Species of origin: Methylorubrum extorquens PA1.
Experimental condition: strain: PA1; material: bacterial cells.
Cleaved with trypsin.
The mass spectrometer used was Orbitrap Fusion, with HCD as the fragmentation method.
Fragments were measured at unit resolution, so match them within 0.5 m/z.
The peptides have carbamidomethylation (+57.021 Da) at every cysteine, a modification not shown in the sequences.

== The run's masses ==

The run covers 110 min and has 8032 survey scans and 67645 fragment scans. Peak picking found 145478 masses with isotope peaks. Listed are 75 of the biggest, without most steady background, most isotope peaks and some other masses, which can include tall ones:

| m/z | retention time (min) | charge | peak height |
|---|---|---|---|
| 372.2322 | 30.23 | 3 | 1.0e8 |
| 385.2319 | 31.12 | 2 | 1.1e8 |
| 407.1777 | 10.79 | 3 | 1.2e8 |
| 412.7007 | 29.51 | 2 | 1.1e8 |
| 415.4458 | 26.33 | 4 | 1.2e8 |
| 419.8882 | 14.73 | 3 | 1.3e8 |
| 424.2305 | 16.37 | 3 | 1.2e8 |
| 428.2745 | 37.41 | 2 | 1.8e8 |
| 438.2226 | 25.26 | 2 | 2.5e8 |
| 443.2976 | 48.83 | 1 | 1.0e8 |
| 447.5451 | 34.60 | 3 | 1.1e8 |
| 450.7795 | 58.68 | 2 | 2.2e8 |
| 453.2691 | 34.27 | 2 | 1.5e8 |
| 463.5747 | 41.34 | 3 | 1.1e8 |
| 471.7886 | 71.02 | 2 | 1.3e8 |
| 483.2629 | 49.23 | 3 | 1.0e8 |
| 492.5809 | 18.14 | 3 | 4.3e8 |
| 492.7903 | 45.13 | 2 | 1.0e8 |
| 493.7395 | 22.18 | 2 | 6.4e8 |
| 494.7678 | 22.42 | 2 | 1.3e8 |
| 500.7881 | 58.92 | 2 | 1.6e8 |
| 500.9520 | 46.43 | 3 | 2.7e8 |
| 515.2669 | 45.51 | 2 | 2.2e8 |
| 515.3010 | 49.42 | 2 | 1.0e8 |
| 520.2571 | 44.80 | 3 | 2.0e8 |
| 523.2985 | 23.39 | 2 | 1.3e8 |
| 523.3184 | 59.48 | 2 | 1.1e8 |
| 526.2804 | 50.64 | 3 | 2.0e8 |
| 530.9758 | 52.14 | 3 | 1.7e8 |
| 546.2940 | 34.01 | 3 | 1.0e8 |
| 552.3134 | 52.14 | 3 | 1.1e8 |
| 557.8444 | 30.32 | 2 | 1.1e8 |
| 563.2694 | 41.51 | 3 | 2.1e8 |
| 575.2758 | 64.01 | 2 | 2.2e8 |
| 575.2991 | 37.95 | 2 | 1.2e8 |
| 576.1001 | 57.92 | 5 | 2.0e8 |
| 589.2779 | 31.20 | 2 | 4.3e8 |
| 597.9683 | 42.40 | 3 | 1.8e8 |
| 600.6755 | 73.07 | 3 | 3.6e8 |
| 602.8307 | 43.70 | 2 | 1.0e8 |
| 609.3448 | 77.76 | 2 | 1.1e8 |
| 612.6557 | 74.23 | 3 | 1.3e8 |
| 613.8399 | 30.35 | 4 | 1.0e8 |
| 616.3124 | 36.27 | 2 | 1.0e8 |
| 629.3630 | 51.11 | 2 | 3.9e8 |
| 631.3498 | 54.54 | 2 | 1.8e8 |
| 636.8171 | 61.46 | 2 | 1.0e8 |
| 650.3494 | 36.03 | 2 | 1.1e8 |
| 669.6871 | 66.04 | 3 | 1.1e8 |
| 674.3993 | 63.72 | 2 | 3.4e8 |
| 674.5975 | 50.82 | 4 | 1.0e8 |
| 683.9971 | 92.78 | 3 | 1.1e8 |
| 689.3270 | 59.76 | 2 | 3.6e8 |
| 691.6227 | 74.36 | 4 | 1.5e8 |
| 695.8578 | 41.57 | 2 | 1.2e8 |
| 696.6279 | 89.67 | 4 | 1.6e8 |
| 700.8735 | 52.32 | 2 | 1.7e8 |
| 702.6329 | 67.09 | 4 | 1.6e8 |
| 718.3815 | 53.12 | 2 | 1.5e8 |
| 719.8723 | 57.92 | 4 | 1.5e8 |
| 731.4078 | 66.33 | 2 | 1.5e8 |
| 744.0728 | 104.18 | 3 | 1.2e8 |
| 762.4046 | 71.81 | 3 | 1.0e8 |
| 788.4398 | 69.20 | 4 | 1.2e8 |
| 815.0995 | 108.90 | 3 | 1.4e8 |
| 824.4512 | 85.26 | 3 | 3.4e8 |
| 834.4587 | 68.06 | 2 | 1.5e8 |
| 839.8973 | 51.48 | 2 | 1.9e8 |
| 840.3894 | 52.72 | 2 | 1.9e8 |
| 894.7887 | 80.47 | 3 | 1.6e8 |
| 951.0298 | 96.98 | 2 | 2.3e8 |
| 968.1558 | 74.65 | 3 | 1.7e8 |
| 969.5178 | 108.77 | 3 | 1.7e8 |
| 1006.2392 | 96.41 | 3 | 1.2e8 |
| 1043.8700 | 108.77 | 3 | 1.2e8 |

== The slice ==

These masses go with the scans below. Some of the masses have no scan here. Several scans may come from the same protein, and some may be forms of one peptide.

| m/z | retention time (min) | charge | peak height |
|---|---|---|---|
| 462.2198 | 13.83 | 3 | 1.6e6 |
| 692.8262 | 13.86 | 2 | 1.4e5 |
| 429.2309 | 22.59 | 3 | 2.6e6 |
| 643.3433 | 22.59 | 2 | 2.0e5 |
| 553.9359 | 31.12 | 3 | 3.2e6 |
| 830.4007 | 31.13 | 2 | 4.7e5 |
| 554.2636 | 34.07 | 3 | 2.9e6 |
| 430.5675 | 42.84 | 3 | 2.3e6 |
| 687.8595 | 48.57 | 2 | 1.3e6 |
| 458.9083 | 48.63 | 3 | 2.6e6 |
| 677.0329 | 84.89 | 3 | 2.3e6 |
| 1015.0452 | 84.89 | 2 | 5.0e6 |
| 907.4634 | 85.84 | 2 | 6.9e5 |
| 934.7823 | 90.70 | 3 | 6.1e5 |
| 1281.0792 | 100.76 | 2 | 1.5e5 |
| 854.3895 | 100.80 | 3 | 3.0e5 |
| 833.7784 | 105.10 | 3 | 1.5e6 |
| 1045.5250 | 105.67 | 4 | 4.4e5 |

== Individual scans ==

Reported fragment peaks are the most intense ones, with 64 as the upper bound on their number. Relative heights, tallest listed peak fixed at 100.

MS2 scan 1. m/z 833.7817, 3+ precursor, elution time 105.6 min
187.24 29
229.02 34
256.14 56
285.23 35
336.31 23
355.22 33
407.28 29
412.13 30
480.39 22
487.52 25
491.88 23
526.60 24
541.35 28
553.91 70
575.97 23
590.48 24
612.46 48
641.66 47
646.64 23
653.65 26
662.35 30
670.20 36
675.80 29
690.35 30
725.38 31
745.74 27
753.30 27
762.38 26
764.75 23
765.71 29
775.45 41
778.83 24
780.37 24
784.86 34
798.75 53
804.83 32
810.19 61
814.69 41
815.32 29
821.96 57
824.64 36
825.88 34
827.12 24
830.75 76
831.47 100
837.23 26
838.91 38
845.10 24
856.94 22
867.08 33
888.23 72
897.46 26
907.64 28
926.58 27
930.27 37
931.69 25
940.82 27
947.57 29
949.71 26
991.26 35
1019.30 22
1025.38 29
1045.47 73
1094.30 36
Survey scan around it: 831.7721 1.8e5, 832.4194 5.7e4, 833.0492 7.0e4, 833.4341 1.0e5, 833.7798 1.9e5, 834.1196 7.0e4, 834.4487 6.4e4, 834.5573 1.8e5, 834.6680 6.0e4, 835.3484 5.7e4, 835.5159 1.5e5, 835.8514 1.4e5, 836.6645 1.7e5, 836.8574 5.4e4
Candidate peptides: no confident match

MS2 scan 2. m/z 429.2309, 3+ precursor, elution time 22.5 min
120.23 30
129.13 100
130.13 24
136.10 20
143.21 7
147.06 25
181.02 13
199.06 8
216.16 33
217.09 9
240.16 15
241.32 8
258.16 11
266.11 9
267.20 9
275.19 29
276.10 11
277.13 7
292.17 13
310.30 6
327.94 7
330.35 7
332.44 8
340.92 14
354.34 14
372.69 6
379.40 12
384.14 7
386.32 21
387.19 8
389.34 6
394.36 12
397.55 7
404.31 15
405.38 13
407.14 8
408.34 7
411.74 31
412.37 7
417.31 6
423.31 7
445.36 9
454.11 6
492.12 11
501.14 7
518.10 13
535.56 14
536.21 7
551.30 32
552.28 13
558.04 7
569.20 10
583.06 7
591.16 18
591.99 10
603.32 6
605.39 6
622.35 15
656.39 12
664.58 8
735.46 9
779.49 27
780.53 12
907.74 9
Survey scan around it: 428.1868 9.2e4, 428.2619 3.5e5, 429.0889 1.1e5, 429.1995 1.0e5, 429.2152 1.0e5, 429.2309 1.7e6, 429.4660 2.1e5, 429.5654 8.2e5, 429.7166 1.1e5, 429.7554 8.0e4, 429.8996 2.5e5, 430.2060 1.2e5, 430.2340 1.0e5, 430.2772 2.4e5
Candidate peptides:
1. SQYKDIFEKK, probability 0.99
Ion assignments:
ion	m/z
y1	147.06
y2	275.19
y3	404.31
y4	551.30
y5	664.58
y6	779.49
b2	216.16
b5	622.35
b6	735.46
y1-H2O	129.13
y3-H2O	386.32
y7-H2O++	445.36
b2-NH3	199.06
precursor-H2O+++	423.31
Imm-F	120.23
Imm-Y	136.10
y4 isotope	552.28
y6 isotope	780.53

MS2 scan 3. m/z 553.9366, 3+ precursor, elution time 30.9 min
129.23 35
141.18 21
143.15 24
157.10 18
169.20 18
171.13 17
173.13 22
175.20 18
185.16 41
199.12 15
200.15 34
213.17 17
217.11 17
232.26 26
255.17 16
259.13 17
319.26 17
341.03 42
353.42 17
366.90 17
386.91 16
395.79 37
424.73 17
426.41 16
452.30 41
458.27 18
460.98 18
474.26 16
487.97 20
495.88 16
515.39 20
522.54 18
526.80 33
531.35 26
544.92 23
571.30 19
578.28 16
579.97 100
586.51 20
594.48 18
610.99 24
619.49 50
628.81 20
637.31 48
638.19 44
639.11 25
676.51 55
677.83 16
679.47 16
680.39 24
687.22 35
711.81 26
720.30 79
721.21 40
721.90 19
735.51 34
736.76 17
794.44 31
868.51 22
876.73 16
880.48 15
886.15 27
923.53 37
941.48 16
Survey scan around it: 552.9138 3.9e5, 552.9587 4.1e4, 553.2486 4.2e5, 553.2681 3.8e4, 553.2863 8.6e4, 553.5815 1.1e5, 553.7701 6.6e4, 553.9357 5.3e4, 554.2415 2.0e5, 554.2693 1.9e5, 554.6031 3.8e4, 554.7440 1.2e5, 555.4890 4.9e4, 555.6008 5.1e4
Candidate peptides:
1. ESGIDPASLNGSGKDGR, probability 0.99
Ion assignments:
ion	m/z
y1	175.20
y2	232.26
y6	619.49
y7	676.51
y8++	395.79
y9++	452.30
y10++	495.88
y11++	531.35
y12++	579.97
y13++	637.31
b2	217.11
y5-NH3	515.39
b2-H2O	199.12

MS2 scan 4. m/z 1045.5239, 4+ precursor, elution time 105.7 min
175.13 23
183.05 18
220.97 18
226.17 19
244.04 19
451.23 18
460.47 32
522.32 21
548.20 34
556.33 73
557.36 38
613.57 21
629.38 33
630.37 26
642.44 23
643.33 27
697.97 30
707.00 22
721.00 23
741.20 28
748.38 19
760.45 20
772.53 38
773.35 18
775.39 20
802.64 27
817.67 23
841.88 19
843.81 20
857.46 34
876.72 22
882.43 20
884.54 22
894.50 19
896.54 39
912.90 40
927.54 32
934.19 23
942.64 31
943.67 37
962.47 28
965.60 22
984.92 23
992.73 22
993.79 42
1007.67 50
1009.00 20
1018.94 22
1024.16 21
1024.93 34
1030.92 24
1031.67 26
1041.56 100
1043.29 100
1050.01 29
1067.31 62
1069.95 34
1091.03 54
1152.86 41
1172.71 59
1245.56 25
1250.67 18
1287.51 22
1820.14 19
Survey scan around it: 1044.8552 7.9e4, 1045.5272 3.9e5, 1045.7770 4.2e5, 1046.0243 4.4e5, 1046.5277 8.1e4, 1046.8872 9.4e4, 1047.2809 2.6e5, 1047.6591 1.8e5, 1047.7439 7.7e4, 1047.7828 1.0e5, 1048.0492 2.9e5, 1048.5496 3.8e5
Candidate peptides:
1. LSIDEMQGGTFTITNGGIYGSLMSTPILN[Deamidated]APQSGILGMHR, probability 0.70
2. LSIDEMQGGTFTITNGGIYGSLMSTPILNAPQSGILGMHR selected as M+1, probability 0.10
The 1 Da shift has two readings: isotope or deamidation.
Ion assignments (first sequence):
ion	m/z
y1	175.13
y5	613.57
y10++	548.20
y13++	697.97
y18++	962.47
y19++	1018.94
y21++	1091.03
y22++	1172.71
y30+++	1050.01
b2-H2O	183.05

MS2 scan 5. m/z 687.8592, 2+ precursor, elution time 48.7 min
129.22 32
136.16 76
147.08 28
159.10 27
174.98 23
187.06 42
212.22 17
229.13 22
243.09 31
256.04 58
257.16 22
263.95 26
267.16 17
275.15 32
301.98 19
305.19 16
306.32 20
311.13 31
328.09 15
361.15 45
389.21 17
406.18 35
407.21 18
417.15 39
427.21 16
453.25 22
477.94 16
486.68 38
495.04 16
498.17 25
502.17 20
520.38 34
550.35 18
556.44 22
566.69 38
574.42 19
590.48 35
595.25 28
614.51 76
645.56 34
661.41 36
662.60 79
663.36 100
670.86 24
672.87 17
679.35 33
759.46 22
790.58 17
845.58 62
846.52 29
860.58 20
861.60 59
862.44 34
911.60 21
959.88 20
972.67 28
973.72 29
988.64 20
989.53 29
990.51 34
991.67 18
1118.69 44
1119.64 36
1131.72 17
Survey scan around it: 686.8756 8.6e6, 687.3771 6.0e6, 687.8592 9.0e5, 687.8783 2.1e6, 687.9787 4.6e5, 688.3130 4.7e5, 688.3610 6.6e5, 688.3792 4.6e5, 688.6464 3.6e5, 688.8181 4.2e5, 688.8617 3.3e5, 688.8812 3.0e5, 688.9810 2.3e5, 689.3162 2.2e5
Candidate peptides:
1. DADDLSIAGIEKK, probability 0.99
Ion assignments:
ion	m/z
y1	147.08
y2	275.15
y5	574.42
y6	645.56
y8	845.58
b2	187.06
b3	301.98
b4	417.15
y1-H2O	129.22
y5-H2O	556.44
a2	159.10
a4	389.21
a5	502.17
y8 isotope	846.52

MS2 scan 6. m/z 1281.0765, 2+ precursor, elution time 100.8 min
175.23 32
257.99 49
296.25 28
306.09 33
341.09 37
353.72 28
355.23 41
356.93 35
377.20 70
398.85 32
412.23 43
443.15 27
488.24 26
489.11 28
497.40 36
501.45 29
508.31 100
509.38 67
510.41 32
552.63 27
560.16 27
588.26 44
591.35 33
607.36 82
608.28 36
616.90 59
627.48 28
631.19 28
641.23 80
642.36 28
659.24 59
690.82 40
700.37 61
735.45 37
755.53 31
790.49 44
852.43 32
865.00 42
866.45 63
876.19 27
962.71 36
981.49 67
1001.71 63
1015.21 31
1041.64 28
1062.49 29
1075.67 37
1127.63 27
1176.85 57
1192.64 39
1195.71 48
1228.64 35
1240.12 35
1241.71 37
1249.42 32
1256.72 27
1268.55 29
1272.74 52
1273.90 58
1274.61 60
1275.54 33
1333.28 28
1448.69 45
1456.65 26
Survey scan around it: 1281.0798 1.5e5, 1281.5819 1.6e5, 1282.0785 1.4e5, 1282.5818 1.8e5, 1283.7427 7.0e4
Candidate peptides:
1. SAQETAAMLTTFNDVDMGAVMAMR, probability 0.99
Ion assignments:
ion	m/z
y1	175.23
y2	306.09
y3	377.20
y4	508.31
y5	607.36
y7	735.45
y8	866.45
y9	981.49
y11	1195.71
y13	1456.65
b6	588.26
b7	659.24
b8	790.49
y10-H2O	1062.49
y5 isotope	608.28

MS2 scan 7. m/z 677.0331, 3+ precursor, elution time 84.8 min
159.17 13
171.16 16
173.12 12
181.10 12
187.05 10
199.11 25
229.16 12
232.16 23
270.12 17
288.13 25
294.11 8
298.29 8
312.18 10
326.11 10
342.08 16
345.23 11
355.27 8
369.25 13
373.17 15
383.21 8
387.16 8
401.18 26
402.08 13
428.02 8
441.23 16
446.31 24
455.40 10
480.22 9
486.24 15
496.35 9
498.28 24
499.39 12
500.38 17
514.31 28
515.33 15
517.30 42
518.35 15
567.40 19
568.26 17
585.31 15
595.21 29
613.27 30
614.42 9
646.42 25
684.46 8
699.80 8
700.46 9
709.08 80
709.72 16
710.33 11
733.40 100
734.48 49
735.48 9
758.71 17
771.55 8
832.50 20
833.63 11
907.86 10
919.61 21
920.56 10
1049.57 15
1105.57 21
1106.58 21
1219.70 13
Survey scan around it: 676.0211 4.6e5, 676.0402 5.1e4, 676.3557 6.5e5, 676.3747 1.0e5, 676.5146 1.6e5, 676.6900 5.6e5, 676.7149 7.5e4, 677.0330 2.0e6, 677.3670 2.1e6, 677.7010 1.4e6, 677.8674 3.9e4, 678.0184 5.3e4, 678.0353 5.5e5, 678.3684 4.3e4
Candidate peptides:
1. ATDILVPTLGESVSEATIGR, probability 0.99
Ion assignments:
ion	m/z
y2	232.16
y3	345.23
y4	446.31
y5	517.30
y6	646.42
y7	733.40
y8	832.50
y11	1105.57
y14++	709.08
y15++	758.71
b2	173.12
b3	288.13
b4	401.18
b5	514.31
b7	710.33
y14-H2O++	699.80
b3-H2O	270.12
b4-H2O	383.21
b5-H2O	496.35
y5 isotope	518.35
y7 isotope	734.48
y8 isotope	833.63

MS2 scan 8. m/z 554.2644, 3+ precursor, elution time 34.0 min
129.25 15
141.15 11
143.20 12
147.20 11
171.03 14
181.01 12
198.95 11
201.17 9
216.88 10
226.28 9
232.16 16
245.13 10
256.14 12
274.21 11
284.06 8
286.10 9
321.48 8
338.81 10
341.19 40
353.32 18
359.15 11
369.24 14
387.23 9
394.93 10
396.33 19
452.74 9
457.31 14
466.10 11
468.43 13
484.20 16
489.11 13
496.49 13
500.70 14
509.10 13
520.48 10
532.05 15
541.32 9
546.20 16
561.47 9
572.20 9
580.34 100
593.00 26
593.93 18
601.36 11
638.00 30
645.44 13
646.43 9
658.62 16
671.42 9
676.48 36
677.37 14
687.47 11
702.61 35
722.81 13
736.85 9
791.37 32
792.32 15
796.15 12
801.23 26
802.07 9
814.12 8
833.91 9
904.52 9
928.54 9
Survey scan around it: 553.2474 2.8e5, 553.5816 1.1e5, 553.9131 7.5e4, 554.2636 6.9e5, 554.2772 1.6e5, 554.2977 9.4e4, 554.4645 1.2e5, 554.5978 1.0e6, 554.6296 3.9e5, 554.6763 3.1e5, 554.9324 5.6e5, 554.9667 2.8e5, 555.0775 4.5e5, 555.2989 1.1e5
Against scan 3, the neutral mass is about 0.98 Da heavier. Shared peaks include scan 3's y2, y7, y9++ and y12++.
Candidate peptides:
1. ESGIDPASLN[Deamidated]GSGKDGR, probability 0.98
Ion assignments:
ion	m/z
y2	232.16
y7	676.48
y8	791.37
y8++	396.33
y9	904.52
y9++	452.74
y10++	496.49
y12++	580.34
y13++	638.00
y15++	722.81
b3	274.21
b4	387.23
y6-H2O	601.36
b3-H2O	256.14
b4-H2O	369.24
b5-H2O or b10-H2O++	484.20
y11++ or y5	532.05
y7 isotope	677.37
y8 isotope	792.32

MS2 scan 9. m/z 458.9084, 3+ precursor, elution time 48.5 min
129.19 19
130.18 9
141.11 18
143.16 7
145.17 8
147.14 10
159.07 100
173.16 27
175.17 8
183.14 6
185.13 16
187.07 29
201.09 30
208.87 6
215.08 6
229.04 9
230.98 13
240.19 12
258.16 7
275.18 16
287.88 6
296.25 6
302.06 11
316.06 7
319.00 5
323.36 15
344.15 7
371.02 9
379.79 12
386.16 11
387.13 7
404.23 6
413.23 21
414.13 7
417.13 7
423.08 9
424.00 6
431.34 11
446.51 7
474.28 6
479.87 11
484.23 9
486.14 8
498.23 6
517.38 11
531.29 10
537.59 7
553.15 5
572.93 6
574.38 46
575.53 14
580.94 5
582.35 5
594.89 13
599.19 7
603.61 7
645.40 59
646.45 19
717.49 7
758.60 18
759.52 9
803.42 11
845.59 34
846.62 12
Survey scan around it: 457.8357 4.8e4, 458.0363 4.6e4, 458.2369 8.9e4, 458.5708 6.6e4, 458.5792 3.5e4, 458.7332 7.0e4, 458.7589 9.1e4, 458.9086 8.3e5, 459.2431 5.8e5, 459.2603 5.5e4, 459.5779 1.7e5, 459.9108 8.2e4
The same neutral mass as scan 5, at another charge and at about the same time. Shared peaks include scan 5's b2, b3, b4, y1, y2, y5, y6 and y8.
Candidate peptides:
1. DADDLSIAGIEKK, probability 0.99
Ion assignments:
ion	m/z
y1	147.14
y2	275.18
y3	404.23
y4	517.38
y5	574.38
y5++	287.88
y6	645.40
y6++	323.36
y7	758.60
y7++	379.79
y8	845.59
y9++	479.87
y11++	594.89
b2	187.07
b3	302.06
b4	417.13
y2-NH3	258.16
a2	159.07
y5 isotope	575.53
y6 isotope	646.45
y7 isotope	759.52
y8 isotope	846.62

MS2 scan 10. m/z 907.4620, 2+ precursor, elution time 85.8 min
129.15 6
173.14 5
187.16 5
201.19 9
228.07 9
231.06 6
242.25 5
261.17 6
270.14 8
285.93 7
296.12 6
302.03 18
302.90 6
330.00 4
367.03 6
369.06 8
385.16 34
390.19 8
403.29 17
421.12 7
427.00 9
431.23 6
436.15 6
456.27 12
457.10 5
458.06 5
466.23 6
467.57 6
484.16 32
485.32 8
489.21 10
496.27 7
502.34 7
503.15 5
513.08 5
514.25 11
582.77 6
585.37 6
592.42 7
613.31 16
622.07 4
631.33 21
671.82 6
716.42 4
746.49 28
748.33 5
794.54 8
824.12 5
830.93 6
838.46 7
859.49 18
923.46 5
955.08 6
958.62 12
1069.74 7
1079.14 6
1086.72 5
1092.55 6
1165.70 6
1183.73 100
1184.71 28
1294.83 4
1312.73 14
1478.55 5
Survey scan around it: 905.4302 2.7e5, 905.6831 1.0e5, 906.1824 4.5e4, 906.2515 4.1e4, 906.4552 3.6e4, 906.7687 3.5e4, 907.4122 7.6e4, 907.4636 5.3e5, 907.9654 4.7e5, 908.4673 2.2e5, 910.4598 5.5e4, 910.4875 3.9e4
Candidate peptides:
1. DGETVEPGAVLGSIVEGGK, probability 0.99
Ion assignments:
ion	m/z
y3	261.17
y4	390.19
y5	489.21
y8	746.49
y9	859.49
y10	958.62
y12	1086.72
y13	1183.73
y13++	592.42
y14	1312.73
b2	173.14
b3	302.03
b4	403.29
b5	502.34
b6	631.33
y1-H2O	129.15
y2-NH3	187.16
y6-NH3	585.37
y13-H2O	1165.70
y14-H2O	1294.83
b4-H2O	385.16
b5-H2O	484.16
b6-H2O	613.31
b9-H2O	838.46
b5-H2O isotope	485.32
y13 isotope	1184.71

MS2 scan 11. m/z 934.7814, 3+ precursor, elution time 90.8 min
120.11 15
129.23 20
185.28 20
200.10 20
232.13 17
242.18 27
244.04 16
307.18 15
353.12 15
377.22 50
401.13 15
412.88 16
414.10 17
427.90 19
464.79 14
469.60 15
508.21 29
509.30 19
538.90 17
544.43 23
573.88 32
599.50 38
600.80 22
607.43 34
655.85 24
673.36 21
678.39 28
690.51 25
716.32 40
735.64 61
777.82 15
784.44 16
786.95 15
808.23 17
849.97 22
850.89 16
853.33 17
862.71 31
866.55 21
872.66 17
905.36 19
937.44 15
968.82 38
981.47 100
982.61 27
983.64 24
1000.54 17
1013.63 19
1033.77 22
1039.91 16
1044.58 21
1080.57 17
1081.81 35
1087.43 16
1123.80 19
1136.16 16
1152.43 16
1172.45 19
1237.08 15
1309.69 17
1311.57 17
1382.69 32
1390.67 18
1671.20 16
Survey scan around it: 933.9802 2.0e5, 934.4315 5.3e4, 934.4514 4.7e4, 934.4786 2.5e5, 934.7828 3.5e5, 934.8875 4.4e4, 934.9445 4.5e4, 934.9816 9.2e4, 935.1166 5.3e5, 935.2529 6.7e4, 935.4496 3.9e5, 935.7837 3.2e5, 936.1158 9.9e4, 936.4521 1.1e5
Relative to scan 6, this peptide measures about 241.18 Da heavier. The peaks in common include scan 6's y3, y4, y5, y7, y8 and y9.
Candidate peptides:
1. LKSAQETAAMLTTFNDVDMGAVMAMR, probability 0.90
Ion assignments:
ion	m/z
y3	377.22
y4	508.21
y5	607.43
y6	678.39
y7	735.64
y8	866.55
y9	981.47
y10	1080.57
y12	1309.69
b2	242.18
b18++	968.82
b10-H2O	1013.63
Imm-F	120.11
y9 isotope	982.61

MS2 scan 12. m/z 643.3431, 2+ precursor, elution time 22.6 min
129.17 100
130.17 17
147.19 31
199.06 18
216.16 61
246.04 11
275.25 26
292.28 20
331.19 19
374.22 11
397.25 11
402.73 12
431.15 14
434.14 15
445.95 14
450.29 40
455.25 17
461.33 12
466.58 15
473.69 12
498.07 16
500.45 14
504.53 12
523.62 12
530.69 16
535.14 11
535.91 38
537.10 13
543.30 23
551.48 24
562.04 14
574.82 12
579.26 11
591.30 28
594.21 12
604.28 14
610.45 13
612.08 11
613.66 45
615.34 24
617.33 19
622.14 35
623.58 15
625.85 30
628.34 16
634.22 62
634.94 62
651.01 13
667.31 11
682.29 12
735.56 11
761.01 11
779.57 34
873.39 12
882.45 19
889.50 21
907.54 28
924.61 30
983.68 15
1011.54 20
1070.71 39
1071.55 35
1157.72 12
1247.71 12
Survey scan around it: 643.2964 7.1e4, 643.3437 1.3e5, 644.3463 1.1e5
Same neutral mass as scan 2, at another charge and at about the same time. The peaks in common include scan 2's b2, b6, y1, y2, y4 and y6.
Candidate peptides:
1. SQYKDIFEKK, probability 0.99
Ion assignments:
ion	m/z
y1	147.19
y2	275.25
y4	551.48
y6	779.57
y7	907.54
y8	1070.71
y8++	535.91
b2	216.16
b6	735.56
b7	882.45
b8	1011.54
y1-H2O	129.17
b2-NH3	199.06
b5-H2O	604.28
precursor-H2O++	634.22

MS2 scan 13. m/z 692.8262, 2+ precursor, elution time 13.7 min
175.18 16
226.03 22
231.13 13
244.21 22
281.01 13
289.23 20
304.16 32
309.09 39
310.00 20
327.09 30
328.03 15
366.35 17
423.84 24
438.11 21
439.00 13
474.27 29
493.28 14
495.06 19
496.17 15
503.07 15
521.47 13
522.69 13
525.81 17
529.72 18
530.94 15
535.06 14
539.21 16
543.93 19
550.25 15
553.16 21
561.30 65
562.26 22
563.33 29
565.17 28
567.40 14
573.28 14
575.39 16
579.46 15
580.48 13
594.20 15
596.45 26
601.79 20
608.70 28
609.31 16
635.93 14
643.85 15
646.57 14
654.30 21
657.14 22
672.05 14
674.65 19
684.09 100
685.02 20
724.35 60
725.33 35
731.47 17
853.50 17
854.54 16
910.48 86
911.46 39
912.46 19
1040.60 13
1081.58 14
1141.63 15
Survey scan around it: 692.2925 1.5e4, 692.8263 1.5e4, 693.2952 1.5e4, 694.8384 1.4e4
Candidate peptides:
1. APSAPDDAAREER, probability 0.99
Ion assignments:
ion	m/z
y1	175.18
y2	304.16
y6	731.47
y6++	366.35
y7++	423.84
y9++	529.72
b4	327.09
b6	539.21
b7	654.30
b11	1081.58
b4-H2O	309.09
precursor-H2O++	684.09

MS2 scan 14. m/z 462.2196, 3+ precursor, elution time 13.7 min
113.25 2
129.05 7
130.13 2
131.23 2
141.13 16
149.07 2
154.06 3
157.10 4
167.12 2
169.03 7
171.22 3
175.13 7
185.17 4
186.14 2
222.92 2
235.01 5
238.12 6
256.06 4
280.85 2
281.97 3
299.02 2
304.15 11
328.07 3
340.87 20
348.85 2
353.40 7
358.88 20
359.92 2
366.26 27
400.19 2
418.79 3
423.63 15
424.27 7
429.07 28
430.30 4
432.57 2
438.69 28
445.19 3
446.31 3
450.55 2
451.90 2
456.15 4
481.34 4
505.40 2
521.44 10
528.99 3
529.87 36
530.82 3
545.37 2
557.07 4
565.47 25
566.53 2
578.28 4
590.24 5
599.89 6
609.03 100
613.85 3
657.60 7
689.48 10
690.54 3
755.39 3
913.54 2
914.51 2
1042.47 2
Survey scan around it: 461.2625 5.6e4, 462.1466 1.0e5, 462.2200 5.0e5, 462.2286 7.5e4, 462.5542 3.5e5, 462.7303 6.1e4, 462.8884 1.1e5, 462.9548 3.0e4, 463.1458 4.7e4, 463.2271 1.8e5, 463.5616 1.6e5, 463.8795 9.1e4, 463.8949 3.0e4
The same neutral mass as scan 13, in a different charge state and at about the same time. Recurring here: that scan's y1, y2, y6++, y7++ and y9++.
Candidate peptides:
1. APSAPDDAAREER, probability 0.99
Ion assignments:
ion	m/z
y1	175.13
y2	304.15
y6++	366.26
y7++	423.63
y8++	481.34
y9++	529.87
y10++	565.47
y11++	609.03
y12++	657.60
y12+++	438.69
b2	169.03
b3	256.06
b5	424.27
y1-H2O	157.10
b3-H2O	238.12
a2	141.13

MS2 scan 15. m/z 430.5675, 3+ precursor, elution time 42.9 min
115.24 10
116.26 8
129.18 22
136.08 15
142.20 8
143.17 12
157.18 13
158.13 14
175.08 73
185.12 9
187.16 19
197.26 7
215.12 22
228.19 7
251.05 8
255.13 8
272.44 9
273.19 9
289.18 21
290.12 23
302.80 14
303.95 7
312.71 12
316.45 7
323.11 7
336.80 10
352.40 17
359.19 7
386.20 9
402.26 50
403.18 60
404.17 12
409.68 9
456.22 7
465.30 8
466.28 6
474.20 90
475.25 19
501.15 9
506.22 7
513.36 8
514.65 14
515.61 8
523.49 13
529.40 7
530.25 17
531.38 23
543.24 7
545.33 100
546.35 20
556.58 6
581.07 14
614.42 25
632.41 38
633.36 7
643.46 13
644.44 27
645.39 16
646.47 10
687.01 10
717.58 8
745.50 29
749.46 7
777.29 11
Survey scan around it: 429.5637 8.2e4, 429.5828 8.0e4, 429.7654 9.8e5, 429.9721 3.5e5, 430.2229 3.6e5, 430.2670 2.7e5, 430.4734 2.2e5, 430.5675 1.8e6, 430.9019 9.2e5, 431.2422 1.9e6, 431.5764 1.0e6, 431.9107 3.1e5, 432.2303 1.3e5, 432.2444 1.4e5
Candidate peptides:
1. VTKGDMLAAIDR, probability 0.99
Ion assignments:
ion	m/z
y1	175.08
y2	290.12
y3	403.18
y4	474.20
y5	545.33
b5++	251.05
b6	632.41
b7	745.50
y4-H2O	456.22
y5++ or y2-NH3	273.19
b4 or y3-NH3	386.20
b5 or b10++	501.15
y3 isotope	404.17
y4 isotope	475.25
y5 isotope	546.35
b6 isotope	633.36

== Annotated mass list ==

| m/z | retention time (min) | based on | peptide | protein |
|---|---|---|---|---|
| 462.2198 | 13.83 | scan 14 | APSAPDDAAREER | odhB |
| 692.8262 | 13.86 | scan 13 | APSAPDDAAREER | odhB |
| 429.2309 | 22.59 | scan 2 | SQYKDIFEKK | odhB |
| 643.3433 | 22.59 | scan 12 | SQYKDIFEKK | odhB |
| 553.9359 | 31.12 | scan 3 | ESGIDPASLNGSGKDGR | odhB |
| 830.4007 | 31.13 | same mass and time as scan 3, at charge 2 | ESGIDPASLNGSGKDGR | odhB |
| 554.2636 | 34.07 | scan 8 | ESGIDPASLN[Deamidated]GSGKDGR | odhB |
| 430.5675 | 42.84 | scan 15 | VTKGDMLAAIDR | odhB |
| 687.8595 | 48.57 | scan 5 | DADDLSIAGIEKK | odhB |
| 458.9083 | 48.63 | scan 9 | DADDLSIAGIEKK | odhB |
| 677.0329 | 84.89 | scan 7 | ATDILVPTLGESVSEATIGR | odhB |
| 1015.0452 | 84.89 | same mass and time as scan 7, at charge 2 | ATDILVPTLGESVSEATIGR | odhB |
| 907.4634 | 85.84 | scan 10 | DGETVEPGAVLGSIVEGGK | odhB |
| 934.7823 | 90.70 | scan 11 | LKSAQETAAMLTTFNDVDMGAVMAMR | odhB |
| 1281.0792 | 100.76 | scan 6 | SAQETAAMLTTFNDVDMGAVMAMR | odhB |
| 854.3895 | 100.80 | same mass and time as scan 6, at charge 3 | SAQETAAMLTTFNDVDMGAVMAMR | odhB |
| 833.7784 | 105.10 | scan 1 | unknown | - |
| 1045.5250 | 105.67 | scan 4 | LSIDEMQGGTFTITNGGIYGSLMSTPILN[Deamidated]APQSGILGMHR (uncertain) | odhB, if the peptide is right |

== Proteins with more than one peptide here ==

- Scans 2, 3, 5, 6, 7, 8, 9, 10, 11, 12, 13, 14 and 15: 9 peptides of Dihydrolipoyllysine-residue succinyltransferase component of 2-oxoglutarate dehydrogenase complex (odhB, A0AAX3WJI1, Methylorubrum extorquens). These scans cover residues 2-21, 63-81, 154-182, 203-215, 229-264 and 323-335 of its 442 residues. Scan 4 may belong here too.